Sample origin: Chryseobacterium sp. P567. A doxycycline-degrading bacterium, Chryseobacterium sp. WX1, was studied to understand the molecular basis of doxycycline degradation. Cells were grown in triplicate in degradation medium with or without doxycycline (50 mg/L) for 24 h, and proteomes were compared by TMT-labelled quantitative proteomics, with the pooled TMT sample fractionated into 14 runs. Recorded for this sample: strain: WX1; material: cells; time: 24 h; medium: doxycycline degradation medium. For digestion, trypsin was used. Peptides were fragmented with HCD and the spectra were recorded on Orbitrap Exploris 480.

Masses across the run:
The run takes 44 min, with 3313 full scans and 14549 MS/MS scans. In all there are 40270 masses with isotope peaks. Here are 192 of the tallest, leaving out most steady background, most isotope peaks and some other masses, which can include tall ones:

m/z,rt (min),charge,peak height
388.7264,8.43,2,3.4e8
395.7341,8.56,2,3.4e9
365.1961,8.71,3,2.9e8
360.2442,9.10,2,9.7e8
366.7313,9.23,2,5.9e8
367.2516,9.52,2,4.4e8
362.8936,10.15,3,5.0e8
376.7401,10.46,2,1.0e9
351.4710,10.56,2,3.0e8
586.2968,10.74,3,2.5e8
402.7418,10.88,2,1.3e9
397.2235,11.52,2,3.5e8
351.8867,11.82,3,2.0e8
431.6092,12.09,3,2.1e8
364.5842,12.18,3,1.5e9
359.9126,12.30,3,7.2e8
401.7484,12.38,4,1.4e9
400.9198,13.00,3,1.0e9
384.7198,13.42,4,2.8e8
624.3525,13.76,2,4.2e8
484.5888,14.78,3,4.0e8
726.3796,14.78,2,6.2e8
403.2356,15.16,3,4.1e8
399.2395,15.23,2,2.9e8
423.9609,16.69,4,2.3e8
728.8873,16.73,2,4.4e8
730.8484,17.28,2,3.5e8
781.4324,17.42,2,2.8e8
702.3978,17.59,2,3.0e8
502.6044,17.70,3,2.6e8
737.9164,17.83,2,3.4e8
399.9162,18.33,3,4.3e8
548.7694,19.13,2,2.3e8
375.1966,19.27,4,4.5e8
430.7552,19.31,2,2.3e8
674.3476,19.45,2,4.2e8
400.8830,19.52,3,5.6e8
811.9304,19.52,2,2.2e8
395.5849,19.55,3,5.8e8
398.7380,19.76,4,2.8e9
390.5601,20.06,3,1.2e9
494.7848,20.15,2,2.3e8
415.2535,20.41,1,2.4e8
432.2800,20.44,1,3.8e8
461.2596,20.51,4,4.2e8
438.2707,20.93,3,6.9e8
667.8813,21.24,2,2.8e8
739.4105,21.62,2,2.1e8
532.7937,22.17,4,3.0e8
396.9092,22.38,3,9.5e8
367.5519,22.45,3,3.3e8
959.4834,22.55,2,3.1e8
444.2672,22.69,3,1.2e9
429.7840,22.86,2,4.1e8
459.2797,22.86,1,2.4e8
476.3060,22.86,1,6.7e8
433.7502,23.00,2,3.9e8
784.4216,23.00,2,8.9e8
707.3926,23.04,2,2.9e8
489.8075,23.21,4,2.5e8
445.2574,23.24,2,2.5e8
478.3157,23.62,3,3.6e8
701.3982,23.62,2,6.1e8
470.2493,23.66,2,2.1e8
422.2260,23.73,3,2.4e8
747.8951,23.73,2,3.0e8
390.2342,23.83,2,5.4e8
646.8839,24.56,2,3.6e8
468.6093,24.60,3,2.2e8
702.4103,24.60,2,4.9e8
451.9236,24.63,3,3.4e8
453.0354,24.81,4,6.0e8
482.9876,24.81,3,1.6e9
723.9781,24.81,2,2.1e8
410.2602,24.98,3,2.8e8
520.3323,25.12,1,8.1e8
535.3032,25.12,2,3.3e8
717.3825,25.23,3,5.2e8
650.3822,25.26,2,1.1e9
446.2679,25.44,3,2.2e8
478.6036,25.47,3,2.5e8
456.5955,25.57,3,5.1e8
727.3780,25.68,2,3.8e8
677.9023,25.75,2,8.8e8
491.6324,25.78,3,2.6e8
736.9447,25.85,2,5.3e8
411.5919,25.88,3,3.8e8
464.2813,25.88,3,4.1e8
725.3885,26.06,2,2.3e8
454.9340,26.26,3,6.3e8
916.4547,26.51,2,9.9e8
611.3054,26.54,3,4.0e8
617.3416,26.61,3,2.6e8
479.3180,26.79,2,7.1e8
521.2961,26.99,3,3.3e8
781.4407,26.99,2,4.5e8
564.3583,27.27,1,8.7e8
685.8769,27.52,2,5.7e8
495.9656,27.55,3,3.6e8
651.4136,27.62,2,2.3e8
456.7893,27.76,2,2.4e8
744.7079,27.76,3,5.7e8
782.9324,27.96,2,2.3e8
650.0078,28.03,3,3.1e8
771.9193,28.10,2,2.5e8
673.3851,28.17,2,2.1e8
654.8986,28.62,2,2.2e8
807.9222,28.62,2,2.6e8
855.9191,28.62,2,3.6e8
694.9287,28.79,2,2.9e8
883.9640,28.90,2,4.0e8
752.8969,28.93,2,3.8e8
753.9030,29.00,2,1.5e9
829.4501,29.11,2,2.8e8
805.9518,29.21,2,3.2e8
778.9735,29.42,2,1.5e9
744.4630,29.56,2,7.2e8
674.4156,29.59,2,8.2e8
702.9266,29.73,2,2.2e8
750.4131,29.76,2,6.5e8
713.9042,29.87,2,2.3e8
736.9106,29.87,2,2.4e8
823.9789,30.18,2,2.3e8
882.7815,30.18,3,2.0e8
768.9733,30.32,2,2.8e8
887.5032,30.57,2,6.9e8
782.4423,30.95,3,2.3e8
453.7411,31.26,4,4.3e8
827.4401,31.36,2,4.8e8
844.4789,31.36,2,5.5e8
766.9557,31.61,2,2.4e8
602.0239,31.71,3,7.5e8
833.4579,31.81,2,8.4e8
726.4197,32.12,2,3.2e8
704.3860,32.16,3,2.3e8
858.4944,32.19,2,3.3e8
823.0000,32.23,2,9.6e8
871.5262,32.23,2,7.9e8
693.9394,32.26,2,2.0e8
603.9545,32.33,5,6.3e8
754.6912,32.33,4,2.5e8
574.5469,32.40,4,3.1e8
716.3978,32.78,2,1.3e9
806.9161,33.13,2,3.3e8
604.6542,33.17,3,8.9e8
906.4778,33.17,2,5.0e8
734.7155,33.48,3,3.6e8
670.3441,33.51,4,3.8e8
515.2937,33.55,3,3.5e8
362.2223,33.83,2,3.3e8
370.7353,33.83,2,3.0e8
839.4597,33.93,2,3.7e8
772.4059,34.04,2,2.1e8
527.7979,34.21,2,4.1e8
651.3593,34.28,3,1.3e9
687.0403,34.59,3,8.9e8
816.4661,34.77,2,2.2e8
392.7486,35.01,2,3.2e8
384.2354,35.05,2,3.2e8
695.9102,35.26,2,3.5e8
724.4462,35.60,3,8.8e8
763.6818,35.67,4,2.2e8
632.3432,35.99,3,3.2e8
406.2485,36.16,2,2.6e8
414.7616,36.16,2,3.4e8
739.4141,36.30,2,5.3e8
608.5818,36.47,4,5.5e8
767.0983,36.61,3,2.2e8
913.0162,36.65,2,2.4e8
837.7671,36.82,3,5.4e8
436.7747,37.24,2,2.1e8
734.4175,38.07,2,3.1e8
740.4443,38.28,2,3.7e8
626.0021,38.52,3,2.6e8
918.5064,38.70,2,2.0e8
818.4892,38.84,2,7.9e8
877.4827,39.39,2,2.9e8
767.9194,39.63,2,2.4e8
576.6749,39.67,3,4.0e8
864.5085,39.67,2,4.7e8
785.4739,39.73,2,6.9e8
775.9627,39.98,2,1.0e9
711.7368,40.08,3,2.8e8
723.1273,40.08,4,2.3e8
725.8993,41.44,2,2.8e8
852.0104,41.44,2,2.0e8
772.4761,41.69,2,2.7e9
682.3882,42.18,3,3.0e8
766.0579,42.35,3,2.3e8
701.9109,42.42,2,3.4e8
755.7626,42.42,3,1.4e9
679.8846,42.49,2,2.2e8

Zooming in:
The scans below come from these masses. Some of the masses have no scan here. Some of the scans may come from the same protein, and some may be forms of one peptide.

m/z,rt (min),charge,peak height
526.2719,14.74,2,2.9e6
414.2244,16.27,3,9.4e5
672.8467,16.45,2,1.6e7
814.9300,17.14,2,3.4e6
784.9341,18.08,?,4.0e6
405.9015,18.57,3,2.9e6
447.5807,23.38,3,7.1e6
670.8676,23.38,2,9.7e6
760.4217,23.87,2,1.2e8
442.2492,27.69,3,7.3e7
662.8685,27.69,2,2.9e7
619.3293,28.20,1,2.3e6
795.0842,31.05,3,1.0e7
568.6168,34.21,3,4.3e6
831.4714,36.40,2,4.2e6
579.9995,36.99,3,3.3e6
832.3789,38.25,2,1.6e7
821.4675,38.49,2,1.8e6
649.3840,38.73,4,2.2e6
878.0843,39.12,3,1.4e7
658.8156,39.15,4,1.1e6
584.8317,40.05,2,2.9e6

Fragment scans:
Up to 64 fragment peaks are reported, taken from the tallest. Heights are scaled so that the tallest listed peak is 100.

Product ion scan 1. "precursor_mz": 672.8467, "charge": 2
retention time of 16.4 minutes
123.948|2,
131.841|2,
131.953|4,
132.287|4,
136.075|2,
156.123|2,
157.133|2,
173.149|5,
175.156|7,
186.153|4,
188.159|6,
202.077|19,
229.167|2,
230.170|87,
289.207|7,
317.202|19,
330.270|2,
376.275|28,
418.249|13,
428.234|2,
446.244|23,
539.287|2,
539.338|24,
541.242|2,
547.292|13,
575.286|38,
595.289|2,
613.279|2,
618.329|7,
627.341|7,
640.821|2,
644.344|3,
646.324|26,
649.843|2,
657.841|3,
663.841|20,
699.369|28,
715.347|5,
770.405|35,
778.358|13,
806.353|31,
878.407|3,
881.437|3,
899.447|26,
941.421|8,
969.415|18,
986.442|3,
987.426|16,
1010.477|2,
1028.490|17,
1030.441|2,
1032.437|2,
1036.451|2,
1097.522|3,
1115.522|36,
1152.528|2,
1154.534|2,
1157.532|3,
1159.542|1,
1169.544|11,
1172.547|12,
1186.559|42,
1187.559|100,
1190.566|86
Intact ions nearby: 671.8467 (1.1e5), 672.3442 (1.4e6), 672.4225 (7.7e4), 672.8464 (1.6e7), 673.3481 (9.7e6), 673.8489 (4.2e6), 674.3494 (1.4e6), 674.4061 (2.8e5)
Sequence: [+229.1629]-SEEAC[+57.0215]YK[+229.1629] - 99%
Source protein: Dihydroorotase (EU348_19890, A0A411DSK7, Chryseobacterium indologenes)
Ion assignments: 136.075 (Imm-Y), 230.170 (intact tag), 289.207 (a1), 317.202 (b1), 376.275 (y1), 418.249 (a2), 428.234 (b2-H2O), 446.244 (b2), 539.338 (y2), 547.292 (a3), 575.286 (b3), 618.329 (a4), 646.324 (b4), 663.841 (p-H2O++), 699.369 (y3), 770.405 (y4), 778.358 (a5), 806.353 (b5), 881.437 (y5-H2O), 899.447 (y5), 941.421 (a6), 969.415 (b6), 1010.477 (y6-H2O), 1028.490 (y6)

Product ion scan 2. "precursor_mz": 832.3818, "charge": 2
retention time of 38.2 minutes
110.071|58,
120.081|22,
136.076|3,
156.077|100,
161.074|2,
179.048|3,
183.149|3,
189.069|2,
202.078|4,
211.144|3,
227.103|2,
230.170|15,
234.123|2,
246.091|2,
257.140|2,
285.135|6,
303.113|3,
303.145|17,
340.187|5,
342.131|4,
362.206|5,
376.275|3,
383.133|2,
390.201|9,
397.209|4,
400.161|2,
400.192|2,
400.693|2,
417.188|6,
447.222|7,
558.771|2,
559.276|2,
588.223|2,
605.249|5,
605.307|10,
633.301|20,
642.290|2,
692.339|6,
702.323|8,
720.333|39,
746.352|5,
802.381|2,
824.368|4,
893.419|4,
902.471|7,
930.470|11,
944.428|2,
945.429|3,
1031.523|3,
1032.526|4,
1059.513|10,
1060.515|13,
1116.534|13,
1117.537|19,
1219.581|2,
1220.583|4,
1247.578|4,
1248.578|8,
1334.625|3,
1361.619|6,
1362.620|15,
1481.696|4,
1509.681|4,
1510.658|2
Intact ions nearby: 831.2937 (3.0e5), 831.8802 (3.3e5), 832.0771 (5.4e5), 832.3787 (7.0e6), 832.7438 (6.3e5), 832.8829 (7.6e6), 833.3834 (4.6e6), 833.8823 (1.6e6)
Sequence: [+229.1629]-C[+57.0215]GWSPLEGMNFH - 99%
Source protein: Dihydroorotase (EU348_19890, A0A411DSK7, Chryseobacterium indologenes)
Ion assignments: 110.071 (Imm-H), 120.081 (Imm-F), 156.077 (y1), 161.074 (internal GM-CO), 183.149 (internal PL-CO), 189.069 (internal GM), 211.144 (internal PL), 230.170 (intact tag), 246.091 (internal MN), 285.135 (y2-H2O), 303.113 (internal GMN), 303.145 (y2), 340.187 (internal PLE), 362.206 (a1), 390.201 (b1), 397.209 (internal PLEG), 400.161 (y3-NH3), 417.188 (y3), 447.222 (b2), 588.223 (y5-NH3), 605.249 (y5), 605.307 (a3), 633.301 (b3), 642.290 (internal PLEGMN), 692.339 (a4), 702.323 (b4-H2O), 720.333 (b4), 902.471 (a6), 930.470 (b6), 944.428 (y8), 1031.523 (a7), 1032.526 (a7 13C), 1059.513 (b7), 1060.515 (b7 13C), 1116.534 (b8), 1219.581 (a9), 1247.578 (b9), 1361.619 (b10)

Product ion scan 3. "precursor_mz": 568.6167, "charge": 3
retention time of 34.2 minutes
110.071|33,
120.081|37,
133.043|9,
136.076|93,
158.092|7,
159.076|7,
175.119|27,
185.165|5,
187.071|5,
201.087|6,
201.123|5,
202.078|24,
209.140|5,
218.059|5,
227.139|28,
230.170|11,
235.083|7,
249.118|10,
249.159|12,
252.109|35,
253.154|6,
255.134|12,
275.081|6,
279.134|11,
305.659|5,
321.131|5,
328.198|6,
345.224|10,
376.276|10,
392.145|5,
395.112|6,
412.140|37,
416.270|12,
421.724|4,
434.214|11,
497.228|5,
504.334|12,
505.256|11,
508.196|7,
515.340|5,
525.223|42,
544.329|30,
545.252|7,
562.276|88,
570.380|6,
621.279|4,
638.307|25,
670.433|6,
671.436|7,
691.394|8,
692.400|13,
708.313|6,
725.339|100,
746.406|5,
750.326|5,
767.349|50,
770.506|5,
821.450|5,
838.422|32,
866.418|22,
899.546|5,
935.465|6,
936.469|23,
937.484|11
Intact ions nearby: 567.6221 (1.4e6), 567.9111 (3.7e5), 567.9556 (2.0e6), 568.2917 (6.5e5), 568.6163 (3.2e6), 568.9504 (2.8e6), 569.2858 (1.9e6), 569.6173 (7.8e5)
Sequence: NHC[+57.0215]IIEVLYGC[+57.0215]GLR - 99%
Source protein: a variant or close relative of Tyrosine recombinase XerC (xerD, A0A411DP27, Chryseobacterium indologenes)
Ion assignments: 110.071 (Imm-H), 133.043 (Imm-C(cam)), 136.076 (Imm-Y), 158.092 (y1-NH3), 175.119 (y1), 218.059 (internal GC[+57.0215]), 235.083 (b2-NH3), 252.109 (b2), 275.081 (internal GC[+57.0215]G), 328.198 (y3-NH3), 345.224 (y3), 395.112 (b3-NH3), 412.140 (b3), 497.228 (a4), 505.256 (y4), 508.196 (b4-NH3), 525.223 (b4), 545.252 (y5-NH3), 562.276 (y5), 621.279 (b5-NH3), 638.307 (b5), 708.313 (y6-NH3), 725.339 (y6), 750.326 (b6-NH3), 767.349 (b6), 838.422 (y7), 866.418 (b7), 937.484 (y8)

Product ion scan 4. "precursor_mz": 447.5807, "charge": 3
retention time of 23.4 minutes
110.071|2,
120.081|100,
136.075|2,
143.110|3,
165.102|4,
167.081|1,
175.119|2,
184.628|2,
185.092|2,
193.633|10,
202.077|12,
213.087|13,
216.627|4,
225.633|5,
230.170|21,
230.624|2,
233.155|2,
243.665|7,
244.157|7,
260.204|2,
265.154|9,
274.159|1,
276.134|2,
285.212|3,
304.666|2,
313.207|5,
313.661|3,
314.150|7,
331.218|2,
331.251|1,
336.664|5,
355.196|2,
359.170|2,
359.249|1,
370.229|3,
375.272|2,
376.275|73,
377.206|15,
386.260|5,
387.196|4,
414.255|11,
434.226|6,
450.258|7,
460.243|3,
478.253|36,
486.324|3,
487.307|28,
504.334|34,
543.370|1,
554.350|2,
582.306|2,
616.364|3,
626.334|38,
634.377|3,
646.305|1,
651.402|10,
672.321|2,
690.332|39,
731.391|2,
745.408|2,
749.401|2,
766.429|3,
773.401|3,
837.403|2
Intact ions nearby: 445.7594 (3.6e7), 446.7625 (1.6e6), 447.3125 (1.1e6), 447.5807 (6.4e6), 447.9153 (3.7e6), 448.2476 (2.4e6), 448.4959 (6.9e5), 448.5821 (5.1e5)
Sequence: [+229.1629]-M[+15.9949]TPDFQK[+229.1629] - 99%
Source protein: TlpA family protein disulfide reductase (EU348_02095, A0A411DI17, Chryseobacterium indologenes)
Ion assignments: 120.081 (Imm-F), 185.092 (internal PD-CO), 213.087 (internal PD), 230.170 (intact tag), 244.157 (y2-NH3++), 276.134 (internal FQ), 359.249 (y1-NH3), 376.275 (y1), 377.206 (b1), 414.255 (b2-CH4SO), 450.258 (a2), 460.243 (b2-H2O), 478.253 (b2), 486.324 (y2-H2O), 487.307 (y2-NH3), 504.334 (y2), 626.334 (b4-CH4SO), 634.377 (y3-NH3), 651.402 (y3), 672.321 (b4-H2O), 690.332 (b4), 749.401 (y4-NH3), 766.429 (y4), 773.401 (b5-CH4SO), 837.403 (b5)

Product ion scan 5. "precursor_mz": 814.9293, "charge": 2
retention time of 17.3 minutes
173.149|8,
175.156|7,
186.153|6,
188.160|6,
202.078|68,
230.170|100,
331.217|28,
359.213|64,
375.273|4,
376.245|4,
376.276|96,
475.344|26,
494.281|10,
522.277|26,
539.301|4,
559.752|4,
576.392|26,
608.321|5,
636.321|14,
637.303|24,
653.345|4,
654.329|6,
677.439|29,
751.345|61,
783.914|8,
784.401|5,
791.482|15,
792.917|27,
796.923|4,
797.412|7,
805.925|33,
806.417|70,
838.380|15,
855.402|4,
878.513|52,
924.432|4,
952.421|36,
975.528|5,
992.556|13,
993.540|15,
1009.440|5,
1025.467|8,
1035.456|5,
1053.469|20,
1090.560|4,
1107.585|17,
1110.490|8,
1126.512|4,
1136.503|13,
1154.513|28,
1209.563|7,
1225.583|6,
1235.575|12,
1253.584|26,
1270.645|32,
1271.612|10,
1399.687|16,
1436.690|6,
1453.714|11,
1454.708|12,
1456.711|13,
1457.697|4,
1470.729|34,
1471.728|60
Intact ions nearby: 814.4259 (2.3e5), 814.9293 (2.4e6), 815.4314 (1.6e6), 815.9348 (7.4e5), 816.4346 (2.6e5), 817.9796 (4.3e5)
Sequence: [+229.1629]-EYNN[+0.9840]SNTTVK[+229.1629] - 75%; [+229.1629]-EYN[+0.9840]NSNTTVK[+229.1629] - 20%
Source protein: Nitrogen fixation protein FixH (EG352_13710, A0AAD0Z121, Chryseobacterium indologenes)
Ion assignments for the leading candidate: 230.170 (intact tag), 331.217 (a1), 359.213 (b1), 376.276 (y1), 475.344 (y2), 494.281 (a2), 522.277 (b2), 576.392 (y3), 608.321 (a3), 636.321 (b3), 677.439 (y4), 751.345 (b4), 791.482 (y5), 805.925 (p-H2O++), 806.417 (p-NH3++), 838.380 (b5), 878.513 (y6), 924.432 (a6), 952.421 (b6), 975.528 (y7-H2O), 993.540 (y7), 1025.467 (a7), 1035.456 (b7-H2O), 1053.469 (b7), 1090.560 (y8-NH3), 1107.585 (y8), 1136.503 (b8-H2O), 1154.513 (b8), 1225.583 (a9), 1235.575 (b9-H2O), 1253.584 (b9), 1270.645 (y9)

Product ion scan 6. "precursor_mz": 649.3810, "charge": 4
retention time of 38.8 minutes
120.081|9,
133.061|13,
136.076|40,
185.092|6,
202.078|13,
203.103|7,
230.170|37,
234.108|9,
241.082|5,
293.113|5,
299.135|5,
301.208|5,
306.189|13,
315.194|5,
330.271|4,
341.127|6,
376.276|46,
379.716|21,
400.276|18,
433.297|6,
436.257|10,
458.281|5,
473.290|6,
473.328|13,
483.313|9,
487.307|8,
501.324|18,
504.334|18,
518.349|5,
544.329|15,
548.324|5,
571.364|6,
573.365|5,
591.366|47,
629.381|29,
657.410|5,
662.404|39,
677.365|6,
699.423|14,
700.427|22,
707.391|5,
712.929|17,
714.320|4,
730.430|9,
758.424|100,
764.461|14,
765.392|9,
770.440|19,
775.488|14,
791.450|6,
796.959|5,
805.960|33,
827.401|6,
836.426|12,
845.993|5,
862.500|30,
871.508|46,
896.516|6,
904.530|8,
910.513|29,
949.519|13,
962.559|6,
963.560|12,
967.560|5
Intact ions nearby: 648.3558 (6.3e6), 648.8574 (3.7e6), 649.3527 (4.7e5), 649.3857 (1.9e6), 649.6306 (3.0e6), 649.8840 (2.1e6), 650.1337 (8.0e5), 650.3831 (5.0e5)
Sequence: [+229.1629]-AVTQELLADK[+229.1629]YEIASQK[+229.1629] - 99%
Source protein: Dihydroorotase (EU348_19890, A0A411DSK7, Chryseobacterium indologenes)
Ion assignments: 136.076 (Imm-Y), 230.170 (intact tag), 293.113 (internal YE), 301.208 (b1), 376.276 (y1), 400.276 (b2), 473.290 (internal DK[+229.1629]), 473.328 (a3), 483.313 (b3-H2O), 487.307 (y2-NH3), 501.324 (b3), 504.334 (y2), 544.329 (internal ADK[+229.1629]), 591.366 (y3), 629.381 (b4), 657.410 (internal LADK[+229.1629]), 662.404 (y4), 707.391 (internal ADK[+229.1629]Y), 712.929 (y8++), 730.430 (a5), 758.424 (b5), 764.461 (b10++), 770.440 (y9++), 775.488 (y5), 796.959 (y10-H2O++), 805.960 (y10++), 845.993 (b11++), 862.500 (y11++), 871.508 (b6), 904.530 (y6), 910.513 (b12++), 967.560 (b7-NH3)

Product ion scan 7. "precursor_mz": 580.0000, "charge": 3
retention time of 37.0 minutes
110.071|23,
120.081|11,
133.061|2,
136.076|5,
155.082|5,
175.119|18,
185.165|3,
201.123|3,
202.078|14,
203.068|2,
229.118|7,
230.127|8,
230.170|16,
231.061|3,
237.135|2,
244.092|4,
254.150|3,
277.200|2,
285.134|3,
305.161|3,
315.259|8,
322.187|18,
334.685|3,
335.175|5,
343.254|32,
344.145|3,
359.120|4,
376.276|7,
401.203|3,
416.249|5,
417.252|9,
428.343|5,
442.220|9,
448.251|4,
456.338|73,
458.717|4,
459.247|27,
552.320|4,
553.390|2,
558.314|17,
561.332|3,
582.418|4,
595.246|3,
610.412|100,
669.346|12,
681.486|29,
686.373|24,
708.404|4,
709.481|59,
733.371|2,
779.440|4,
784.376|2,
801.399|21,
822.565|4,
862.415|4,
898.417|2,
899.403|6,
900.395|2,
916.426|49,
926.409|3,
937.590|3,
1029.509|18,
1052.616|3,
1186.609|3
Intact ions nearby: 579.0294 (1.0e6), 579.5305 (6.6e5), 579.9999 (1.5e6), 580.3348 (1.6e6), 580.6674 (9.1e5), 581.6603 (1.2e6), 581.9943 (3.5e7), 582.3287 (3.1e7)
Sequence: [+229.1629]-LLPGVIDDQVHFR - 99%
Source protein: Dihydroorotase (EU348_19890, A0A411DSK7, Chryseobacterium indologenes)
Ion assignments: 110.071 (Imm-H), 120.081 (Imm-F), 155.082 (internal PG), 175.119 (y1), 201.123 (internal ID-CO), 203.068 (internal DD-CO), 229.118 (internal ID), 230.127 (y3++), 230.170 (intact tag), 231.061 (internal DD), 237.135 (internal VH), 244.092 (internal DQ), 254.150 (internal PGV), 285.134 (internal HF), 305.161 (y2-NH3), 315.259 (a1), 322.187 (y2), 335.175 (y5-NH3++), 343.254 (b1), 344.145 (internal IDD), 359.120 (internal DDQ), 401.203 (y6++), 428.343 (a2), 442.220 (y3-NH3), 456.338 (b2), 458.717 (y7++), 459.247 (y3), 553.390 (b3), 558.314 (y4), 582.418 (a4), 610.412 (b4), 669.346 (y5-NH3), 681.486 (a5), 686.373 (y5), 709.481 (b5), 784.376 (y6-NH3), 801.399 (y6), 822.565 (b6), 898.417 (y7-H2O), 899.403 (y7-NH3), 916.426 (y7), 937.590 (b7), 1029.509 (y8), 1052.616 (b8)

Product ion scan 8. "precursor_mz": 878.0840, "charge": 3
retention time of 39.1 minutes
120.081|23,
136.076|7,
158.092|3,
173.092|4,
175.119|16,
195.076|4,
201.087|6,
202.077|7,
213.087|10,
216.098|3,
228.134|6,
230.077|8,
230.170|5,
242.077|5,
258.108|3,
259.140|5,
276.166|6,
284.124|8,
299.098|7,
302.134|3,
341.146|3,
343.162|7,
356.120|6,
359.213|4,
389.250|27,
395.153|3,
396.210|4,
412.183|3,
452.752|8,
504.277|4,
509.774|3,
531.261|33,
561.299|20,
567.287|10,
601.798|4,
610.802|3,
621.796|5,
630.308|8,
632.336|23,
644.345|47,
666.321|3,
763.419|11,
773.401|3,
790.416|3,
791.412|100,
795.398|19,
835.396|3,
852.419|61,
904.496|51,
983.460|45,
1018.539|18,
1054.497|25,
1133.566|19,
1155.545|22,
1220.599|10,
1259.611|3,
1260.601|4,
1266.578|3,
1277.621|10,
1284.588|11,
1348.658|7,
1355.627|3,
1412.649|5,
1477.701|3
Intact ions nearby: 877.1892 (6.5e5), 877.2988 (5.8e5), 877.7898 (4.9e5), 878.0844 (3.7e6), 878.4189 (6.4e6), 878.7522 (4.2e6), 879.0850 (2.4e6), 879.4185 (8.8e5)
Sequence: [+229.1629]-EGDLFLNDSGAETAMGYAGDLTR - 99%
Source protein: Xaa-Pro aminopeptidase (EG352_03690, A0AAD0YQE6, Chryseobacterium indologenes)
Ion assignments: 120.081 (Imm-F), 136.076 (Imm-Y), 158.092 (y1-NH3), 173.092 (internal TA), 175.119 (y1), 201.087 (internal AE), 216.098 (internal SGA), 228.134 (internal LN), 230.077 (internal ND), 230.170 (intact tag), 258.108 (internal GAE), 259.140 (y2-NH3), 276.166 (y2), 284.124 (internal AET-H2O), 302.134 (internal AET), 343.162 (internal LND), 359.213 (b1), 389.250 (y3), 504.277 (y4), 531.261 (b3), 561.299 (y5), 632.336 (y6), 644.345 (b4), 763.419 (a5), 773.401 (b5-H2O), 791.412 (b5), 795.398 (y7), 835.396 (y8-NH3), 852.419 (y8), 904.496 (b6), 983.460 (y9), 1018.539 (b7), 1054.497 (y10), 1133.566 (b8), 1155.545 (y11), 1220.599 (b9), 1259.611 (b10-H2O), 1260.601 (b10-NH3), 1266.578 (y12-H2O), 1277.621 (b10), 1284.588 (y12), 1348.658 (b11), 1355.627 (y13), 1412.649 (y14), 1477.701 (b12)

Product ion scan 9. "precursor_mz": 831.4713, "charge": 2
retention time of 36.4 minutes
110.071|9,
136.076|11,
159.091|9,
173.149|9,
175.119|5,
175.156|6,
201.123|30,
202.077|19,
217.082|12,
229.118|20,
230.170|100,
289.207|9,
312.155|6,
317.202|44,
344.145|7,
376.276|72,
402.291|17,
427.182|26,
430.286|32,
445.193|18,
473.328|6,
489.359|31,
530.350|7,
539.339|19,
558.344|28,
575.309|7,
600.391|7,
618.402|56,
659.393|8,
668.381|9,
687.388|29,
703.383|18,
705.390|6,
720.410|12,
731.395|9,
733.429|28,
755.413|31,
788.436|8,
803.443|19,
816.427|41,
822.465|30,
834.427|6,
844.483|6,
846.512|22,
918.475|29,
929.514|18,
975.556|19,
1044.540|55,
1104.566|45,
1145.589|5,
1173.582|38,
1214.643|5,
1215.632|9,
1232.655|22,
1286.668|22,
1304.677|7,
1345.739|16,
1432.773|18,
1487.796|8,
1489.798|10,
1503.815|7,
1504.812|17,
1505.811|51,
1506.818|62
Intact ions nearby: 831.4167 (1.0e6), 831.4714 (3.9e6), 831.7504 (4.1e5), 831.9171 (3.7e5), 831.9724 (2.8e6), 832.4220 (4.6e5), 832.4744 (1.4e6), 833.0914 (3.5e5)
Sequence: [+229.1629]-SIQEEIDELK[+229.1629] - 99%
Source protein: HdeD family acid-resistance protein (EU348_06325, A0A411DKD0, Chryseobacterium indologenes)
Ion assignments: 201.123 (internal ID-CO), 229.118 (internal ID), 230.170 (intact tag), 289.207 (a1), 317.202 (b1), 376.276 (y1), 402.291 (a2), 430.286 (b2), 489.359 (y2), 530.350 (a3), 558.344 (b3), 600.391 (y3-H2O), 618.402 (y3), 659.393 (a4), 687.388 (b4), 733.429 (y4), 788.436 (a5), 816.427 (b5), 822.465 (p-H2O++), 846.512 (y5), 929.514 (b6), 975.556 (y6), 1044.540 (b7), 1145.589 (a8), 1173.582 (b8), 1214.643 (y8-H2O), 1215.632 (y8-NH3), 1232.655 (y8), 1286.668 (b9), 1345.739 (y9)

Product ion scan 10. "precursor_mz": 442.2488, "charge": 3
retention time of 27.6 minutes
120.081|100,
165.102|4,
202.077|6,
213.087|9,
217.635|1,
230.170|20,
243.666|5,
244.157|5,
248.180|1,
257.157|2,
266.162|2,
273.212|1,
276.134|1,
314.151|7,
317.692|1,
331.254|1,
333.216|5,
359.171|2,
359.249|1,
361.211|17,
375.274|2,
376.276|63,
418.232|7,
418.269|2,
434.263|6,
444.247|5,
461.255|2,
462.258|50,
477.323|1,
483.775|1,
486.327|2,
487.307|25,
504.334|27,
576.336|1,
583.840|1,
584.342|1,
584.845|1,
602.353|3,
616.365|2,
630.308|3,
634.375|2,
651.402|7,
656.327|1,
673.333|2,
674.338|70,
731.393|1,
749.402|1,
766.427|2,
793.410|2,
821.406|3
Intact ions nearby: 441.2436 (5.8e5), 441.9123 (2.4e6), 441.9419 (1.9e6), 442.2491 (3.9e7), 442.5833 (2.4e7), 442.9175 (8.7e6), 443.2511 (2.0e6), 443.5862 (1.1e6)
Compared with scan 4, this peptide measures about 16.00 Da lighter. Shared peaks include that scan's y1, y2, y3 and y4. Moved by the same mass: scan 4's b1 to 361.211, b2 to 462.258, b4 to 674.338, b5 to 821.406.
Sequence: [+229.1629]-MTPDFQK[+229.1629] - 99%
Source protein: TlpA family protein disulfide reductase (EU348_02095, A0A411DI17, Chryseobacterium indologenes)
Ion assignments: 120.081 (Imm-F), 213.087 (internal PD), 230.170 (intact tag), 244.157 (y2-NH3++), 276.134 (internal FQ), 317.692 (y3-NH3++), 333.216 (a1), 359.249 (y1-NH3), 361.211 (b1), 376.276 (y1), 434.263 (a2), 444.247 (b2-H2O), 462.258 (b2), 486.327 (y2-H2O), 487.307 (y2-NH3), 504.334 (y2), 634.375 (y3-NH3), 651.402 (y3), 656.327 (b4-H2O), 674.338 (b4), 749.402 (y4-NH3), 766.427 (y4), 793.410 (a5), 821.406 (b5)

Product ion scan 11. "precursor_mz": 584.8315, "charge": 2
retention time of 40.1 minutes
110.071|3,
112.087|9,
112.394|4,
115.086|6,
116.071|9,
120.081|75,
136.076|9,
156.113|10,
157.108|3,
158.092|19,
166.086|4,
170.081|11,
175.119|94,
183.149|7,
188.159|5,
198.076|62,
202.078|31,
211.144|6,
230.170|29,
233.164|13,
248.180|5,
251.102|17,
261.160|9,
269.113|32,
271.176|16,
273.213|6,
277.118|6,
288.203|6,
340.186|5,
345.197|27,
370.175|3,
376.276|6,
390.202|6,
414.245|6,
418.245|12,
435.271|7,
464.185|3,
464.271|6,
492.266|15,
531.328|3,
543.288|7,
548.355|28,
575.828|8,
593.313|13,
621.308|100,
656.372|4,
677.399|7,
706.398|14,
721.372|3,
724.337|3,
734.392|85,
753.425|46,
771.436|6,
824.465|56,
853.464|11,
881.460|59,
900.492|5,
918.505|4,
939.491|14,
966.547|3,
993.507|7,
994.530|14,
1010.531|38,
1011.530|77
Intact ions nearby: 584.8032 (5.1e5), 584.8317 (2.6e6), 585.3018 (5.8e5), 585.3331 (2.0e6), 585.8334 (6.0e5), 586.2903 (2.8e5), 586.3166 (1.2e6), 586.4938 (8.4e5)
Sequence: [+229.1629]-DFEIFLR - 95%
Source protein: Tyrosine recombinase XerC (xerD, A0A411DP27, Chryseobacterium indologenes)
Ion assignments: 112.087 (Imm-R-NH3), 120.081 (Imm-F), 157.108 (y1-H2O), 158.092 (y1-NH3), 175.119 (y1), 230.170 (intact tag), 233.164 (internal IF-CO), 261.160 (internal IF), 271.176 (y2-NH3), 277.118 (internal FE), 288.203 (y2), 345.197 (b1), 390.202 (internal FEI), 418.245 (y3-NH3), 435.271 (y3), 464.271 (a2), 492.266 (b2), 531.328 (y4-NH3), 548.355 (y4), 575.828 (p-H2O++), 593.313 (a3), 621.308 (b3), 677.399 (y5), 706.398 (a4), 734.392 (b4), 824.465 (y6), 853.464 (a5), 881.460 (b5)

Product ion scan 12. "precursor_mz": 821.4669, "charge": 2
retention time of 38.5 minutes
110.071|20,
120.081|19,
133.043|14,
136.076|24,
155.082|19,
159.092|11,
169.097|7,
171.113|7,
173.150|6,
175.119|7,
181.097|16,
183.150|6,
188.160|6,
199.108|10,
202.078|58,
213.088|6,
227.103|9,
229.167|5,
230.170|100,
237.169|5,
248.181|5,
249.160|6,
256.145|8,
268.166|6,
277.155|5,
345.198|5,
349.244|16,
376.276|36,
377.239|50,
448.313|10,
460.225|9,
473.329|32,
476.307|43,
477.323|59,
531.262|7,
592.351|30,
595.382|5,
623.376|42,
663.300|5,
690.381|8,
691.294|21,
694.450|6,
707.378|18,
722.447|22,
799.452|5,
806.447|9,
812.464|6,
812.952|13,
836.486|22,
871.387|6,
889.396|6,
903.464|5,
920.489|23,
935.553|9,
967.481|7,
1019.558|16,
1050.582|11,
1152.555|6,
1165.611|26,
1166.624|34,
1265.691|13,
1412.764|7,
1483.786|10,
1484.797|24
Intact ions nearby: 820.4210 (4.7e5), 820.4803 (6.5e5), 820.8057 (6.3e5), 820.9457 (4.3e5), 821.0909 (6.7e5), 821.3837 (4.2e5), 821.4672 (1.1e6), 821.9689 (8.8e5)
Sequence: [+229.1629]-FVFVNVDDTK[+229.1629] - 99%
Source protein: TlpA family protein disulfide reductase (EU348_02095, A0A411DI17, Chryseobacterium indologenes)
Ion assignments: 120.081 (Imm-F), 230.170 (intact tag), 349.244 (a1), 376.276 (y1), 377.239 (b1), 448.313 (a2), 476.307 (b2), 477.323 (y2), 592.351 (y3), 595.382 (a3), 623.376 (b3), 694.450 (a4), 707.378 (y4), 722.447 (b4), 806.447 (y5), 812.464 (p-H2O++), 812.952 (p-NH3++), 836.486 (b5), 903.464 (y6-NH3), 920.489 (y6), 935.553 (b6), 1019.558 (y7), 1050.582 (b7), 1165.611 (b8), 1166.624 (y8), 1265.691 (y9)

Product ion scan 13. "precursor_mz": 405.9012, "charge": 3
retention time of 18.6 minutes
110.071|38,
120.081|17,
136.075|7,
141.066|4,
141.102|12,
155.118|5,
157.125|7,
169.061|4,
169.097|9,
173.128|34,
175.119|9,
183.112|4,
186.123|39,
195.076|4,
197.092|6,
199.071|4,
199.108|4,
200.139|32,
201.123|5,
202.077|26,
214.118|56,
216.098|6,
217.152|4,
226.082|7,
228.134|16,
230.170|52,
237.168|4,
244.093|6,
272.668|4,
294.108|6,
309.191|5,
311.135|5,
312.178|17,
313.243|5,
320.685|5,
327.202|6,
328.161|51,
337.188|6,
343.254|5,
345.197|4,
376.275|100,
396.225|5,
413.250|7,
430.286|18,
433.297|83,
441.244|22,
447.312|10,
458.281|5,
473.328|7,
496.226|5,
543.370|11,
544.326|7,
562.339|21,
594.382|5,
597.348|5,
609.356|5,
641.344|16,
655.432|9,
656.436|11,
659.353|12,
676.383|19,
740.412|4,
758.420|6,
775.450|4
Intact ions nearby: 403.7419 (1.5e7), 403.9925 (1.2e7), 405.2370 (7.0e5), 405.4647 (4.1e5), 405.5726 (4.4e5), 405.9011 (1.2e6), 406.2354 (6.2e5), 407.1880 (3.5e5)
Sequence: NVNIVNEGK[+229.1629] - 99%
Source protein: Dihydroorotase (EU348_19890, A0A411DSK7, Chryseobacterium indologenes)
Ion assignments: 186.123 (a2), 197.092 (b2-NH3), 200.139 (internal NI-CO), 214.118 (b2), 216.098 (internal NE-CO), 217.152 (y2++), 226.082 (internal NE-H2O), 228.134 (internal NI), 230.170 (intact tag), 244.093 (internal NE), 272.668 (y3-H2O++), 311.135 (b3-NH3), 327.202 (internal VNI), 328.161 (b3), 376.275 (y1), 413.250 (a4), 433.297 (y2), 441.244 (b4), 544.326 (y3-H2O), 562.339 (y3), 659.353 (y4-NH3), 676.383 (y4), 758.420 (y5-NH3), 775.450 (y5)

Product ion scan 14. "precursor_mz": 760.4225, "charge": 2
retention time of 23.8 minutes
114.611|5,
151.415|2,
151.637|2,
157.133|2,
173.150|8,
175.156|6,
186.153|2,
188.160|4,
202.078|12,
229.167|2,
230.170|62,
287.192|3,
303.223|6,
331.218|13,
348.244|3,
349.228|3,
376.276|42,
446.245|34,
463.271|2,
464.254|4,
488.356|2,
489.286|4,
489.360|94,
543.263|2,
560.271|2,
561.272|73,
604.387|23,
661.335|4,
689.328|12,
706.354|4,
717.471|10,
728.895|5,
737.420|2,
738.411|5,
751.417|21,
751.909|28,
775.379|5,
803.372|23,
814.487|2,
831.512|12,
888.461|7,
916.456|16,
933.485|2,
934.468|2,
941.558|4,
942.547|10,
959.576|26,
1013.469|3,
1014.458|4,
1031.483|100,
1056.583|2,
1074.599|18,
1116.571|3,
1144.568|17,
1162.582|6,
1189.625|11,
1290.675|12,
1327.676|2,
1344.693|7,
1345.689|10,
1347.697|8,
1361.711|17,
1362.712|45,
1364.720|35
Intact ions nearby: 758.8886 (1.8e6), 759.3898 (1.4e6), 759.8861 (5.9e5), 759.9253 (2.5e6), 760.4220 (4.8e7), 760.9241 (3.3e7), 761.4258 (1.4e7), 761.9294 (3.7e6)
Sequence: [+229.1629]-TDDQNLDIK[+229.1629] - 99%
Source protein: Nitrogen fixation protein FixH (EG352_13710, A0AAD0Z121, Chryseobacterium indologenes)
Ion assignments: 230.170 (intact tag), 303.223 (a1), 331.218 (b1), 376.276 (y1), 446.245 (b2), 489.360 (y2), 543.263 (b3-H2O), 561.272 (b3), 604.387 (y3), 661.335 (a4), 689.328 (b4), 717.471 (y4), 751.417 (p-H2O++), 751.909 (p-NH3++), 775.379 (a5), 803.372 (b5), 814.487 (y5-NH3), 831.512 (y5), 888.461 (a6), 916.456 (b6), 941.558 (y6-H2O), 942.547 (y6-NH3), 959.576 (y6), 1013.469 (b7-H2O), 1014.458 (b7-NH3), 1031.483 (b7), 1056.583 (y7-H2O), 1074.599 (y7), 1116.571 (a8), 1144.568 (b8), 1189.625 (y8)

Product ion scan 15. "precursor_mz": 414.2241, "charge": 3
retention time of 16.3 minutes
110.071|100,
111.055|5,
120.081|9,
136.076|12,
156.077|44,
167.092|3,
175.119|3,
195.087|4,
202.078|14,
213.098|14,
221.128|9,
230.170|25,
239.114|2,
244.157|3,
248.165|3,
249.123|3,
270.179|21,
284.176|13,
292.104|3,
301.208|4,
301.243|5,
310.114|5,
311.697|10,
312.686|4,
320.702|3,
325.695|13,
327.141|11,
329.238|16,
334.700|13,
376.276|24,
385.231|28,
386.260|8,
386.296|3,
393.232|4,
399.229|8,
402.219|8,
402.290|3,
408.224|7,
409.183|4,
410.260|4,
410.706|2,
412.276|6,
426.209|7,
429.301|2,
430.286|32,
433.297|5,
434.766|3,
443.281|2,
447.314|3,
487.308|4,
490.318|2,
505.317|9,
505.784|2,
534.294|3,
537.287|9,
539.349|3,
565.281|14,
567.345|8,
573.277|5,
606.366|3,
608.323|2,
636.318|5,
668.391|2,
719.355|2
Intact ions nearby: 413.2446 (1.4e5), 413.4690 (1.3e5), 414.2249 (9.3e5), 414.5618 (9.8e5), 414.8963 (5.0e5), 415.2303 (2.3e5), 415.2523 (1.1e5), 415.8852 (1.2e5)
Sequence: [+229.1629]-VTHTFVNGH - 99%
Source protein: Dihydroorotase (EU348_19890, A0A411DSK7, Chryseobacterium indologenes)
Ion assignments: 110.071 (Imm-H), 120.081 (Imm-F), 156.077 (y1), 195.087 (y2-H2O), 213.098 (y2), 221.128 (internal TF-CO), 230.170 (intact tag), 239.114 (internal TH), 249.123 (internal TF), 284.176 (b3++), 301.243 (a1), 310.114 (y3-NH3), 325.695 (b4-H2O++), 327.141 (y3), 329.238 (b1), 334.700 (b4++), 399.229 (b5-H2O++), 402.290 (a2), 408.224 (p-H2O+++), 409.183 (y4-NH3), 412.276 (b2-H2O), 426.209 (y4), 430.286 (b2), 505.784 (b7-H2O++), 534.294 (b8-H2O++), 539.349 (a3), 567.345 (b3), 573.277 (y5), 668.391 (b4)

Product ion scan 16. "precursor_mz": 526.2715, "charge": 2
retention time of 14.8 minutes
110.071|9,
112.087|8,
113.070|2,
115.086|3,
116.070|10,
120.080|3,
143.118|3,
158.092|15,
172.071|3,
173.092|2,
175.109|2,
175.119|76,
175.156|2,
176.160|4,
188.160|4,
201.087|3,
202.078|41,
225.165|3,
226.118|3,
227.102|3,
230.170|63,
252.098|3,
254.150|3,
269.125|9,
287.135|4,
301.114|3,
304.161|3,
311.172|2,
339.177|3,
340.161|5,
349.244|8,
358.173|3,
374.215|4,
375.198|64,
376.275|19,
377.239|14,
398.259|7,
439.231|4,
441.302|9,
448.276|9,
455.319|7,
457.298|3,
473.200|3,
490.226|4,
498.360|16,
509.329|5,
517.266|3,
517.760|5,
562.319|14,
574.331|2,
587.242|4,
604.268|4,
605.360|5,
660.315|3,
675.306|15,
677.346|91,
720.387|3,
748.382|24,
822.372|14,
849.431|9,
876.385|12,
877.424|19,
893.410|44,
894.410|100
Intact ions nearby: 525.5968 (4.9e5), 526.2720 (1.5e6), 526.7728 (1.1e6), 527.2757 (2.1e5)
Sequence: [+229.1629]-FANDAER - 95%
Source protein: TROVE domain-containing protein (EU348_14645, A0A411DPQ4, Chryseobacterium indologenes)
Ion assignments: 112.087 (Imm-R-NH3), 120.080 (Imm-F), 158.092 (y1-NH3), 173.092 (internal AE-CO), 175.119 (y1), 201.087 (internal AE), 230.170 (intact tag), 287.135 (y2-NH3), 301.114 (internal AND), 304.161 (y2), 349.244 (a1), 358.173 (y3-NH3), 375.198 (y3), 377.239 (b1), 448.276 (b2), 473.200 (y4-NH3), 490.226 (y4), 517.266 (p-H2O++), 517.760 (p-NH3++), 562.319 (b3), 587.242 (y5-NH3), 604.268 (y5), 660.315 (b4-NH3), 675.306 (y6), 677.346 (b4), 720.387 (a5), 748.382 (b5), 849.431 (a6), 877.424 (b6)

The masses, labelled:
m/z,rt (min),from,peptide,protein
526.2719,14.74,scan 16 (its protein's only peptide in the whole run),[+229.1629]-FANDAER,TROVE domain-containing protein (A0A411DPQ4) (rests on one peptide)
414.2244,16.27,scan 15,[+229.1629]-VTHTFVNGH,Dihydroorotase (A0A411DSK7)
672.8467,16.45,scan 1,[+229.1629]-SEEAC[+57.0215]YK[+229.1629],Dihydroorotase (A0A411DSK7)
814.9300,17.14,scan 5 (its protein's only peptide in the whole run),[+229.1629]-EYNN[+0.9840]SNTTVK[+229.1629] (site uncertain),Nitrogen fixation protein FixH (A0AAD0Z121) (rests on one peptide)
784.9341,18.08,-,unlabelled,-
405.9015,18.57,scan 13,NVNIVNEGK[+229.1629],Dihydroorotase (A0A411DSK7)
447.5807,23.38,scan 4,[+229.1629]-M[+15.9949]TPDFQK[+229.1629],TlpA family protein disulfide reductase (A0A411DI17)
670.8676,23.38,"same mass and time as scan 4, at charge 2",[+229.1629]-M[+15.9949]TPDFQK[+229.1629],TlpA family protein disulfide reductase (A0A411DI17)
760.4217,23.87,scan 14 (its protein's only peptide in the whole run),[+229.1629]-TDDQNLDIK[+229.1629],Nitrogen fixation protein FixH (A0AAD0Z121) (rests on one peptide)
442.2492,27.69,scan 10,[+229.1629]-MTPDFQK[+229.1629],TlpA family protein disulfide reductase (A0A411DI17)
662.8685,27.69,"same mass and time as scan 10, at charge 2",[+229.1629]-MTPDFQK[+229.1629],TlpA family protein disulfide reductase (A0A411DI17)
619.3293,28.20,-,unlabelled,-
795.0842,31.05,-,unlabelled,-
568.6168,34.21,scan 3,NHC[+57.0215]IIEVLYGC[+57.0215]GLR,a variant or close relative of xerD
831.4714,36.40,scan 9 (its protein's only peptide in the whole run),[+229.1629]-SIQEEIDELK[+229.1629],HdeD family acid-resistance protein (A0A411DKD0) (rests on one peptide)
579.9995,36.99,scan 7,[+229.1629]-LLPGVIDDQVHFR,Dihydroorotase (A0A411DSK7)
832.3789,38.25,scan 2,[+229.1629]-C[+57.0215]GWSPLEGMNFH,Dihydroorotase (A0A411DSK7)
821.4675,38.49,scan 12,[+229.1629]-FVFVNVDDTK[+229.1629],TlpA family protein disulfide reductase (A0A411DI17)
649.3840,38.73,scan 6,[+229.1629]-AVTQELLADK[+229.1629]YEIASQK[+229.1629],Dihydroorotase (A0A411DSK7)
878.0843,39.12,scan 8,[+229.1629]-EGDLFLNDSGAETAMGYAGDLTR,Xaa-Pro aminopeptidase (A0AAD0YQE6)
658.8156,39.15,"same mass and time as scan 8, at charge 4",[+229.1629]-EGDLFLNDSGAETAMGYAGDLTR,Xaa-Pro aminopeptidase (A0AAD0YQE6)
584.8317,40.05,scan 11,[+229.1629]-DFEIFLR,xerD

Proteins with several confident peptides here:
- Scans 1, 2, 6, 7, 13 and 15: 6 peptides of Dihydroorotase (EU348_19890, A0A411DSK7, Chryseobacterium indologenes). These scans cover residues 7-15, 50-62, 97-113, 208-214, 400-411 and 414-422 of its 445 residues.
- Scans 3 and 11: 2 peptides of Tyrosine recombinase XerC (xerD, A0A411DP27, Chryseobacterium indologenes) or of its close relatives.
- Scans 4, 10 and 12: 2 peptides of TlpA family protein disulfide reductase (EU348_02095, A0A411DI17, Chryseobacterium indologenes). These scans cover residues 239-245 and 392-401 of its 513 residues.
- Scans 5 and 14: 2 peptides of Nitrogen fixation protein FixH (EG352_13710, A0AAD0Z121, Chryseobacterium indologenes). These scans cover residues 82-91 and 97-105 of its 150 residues.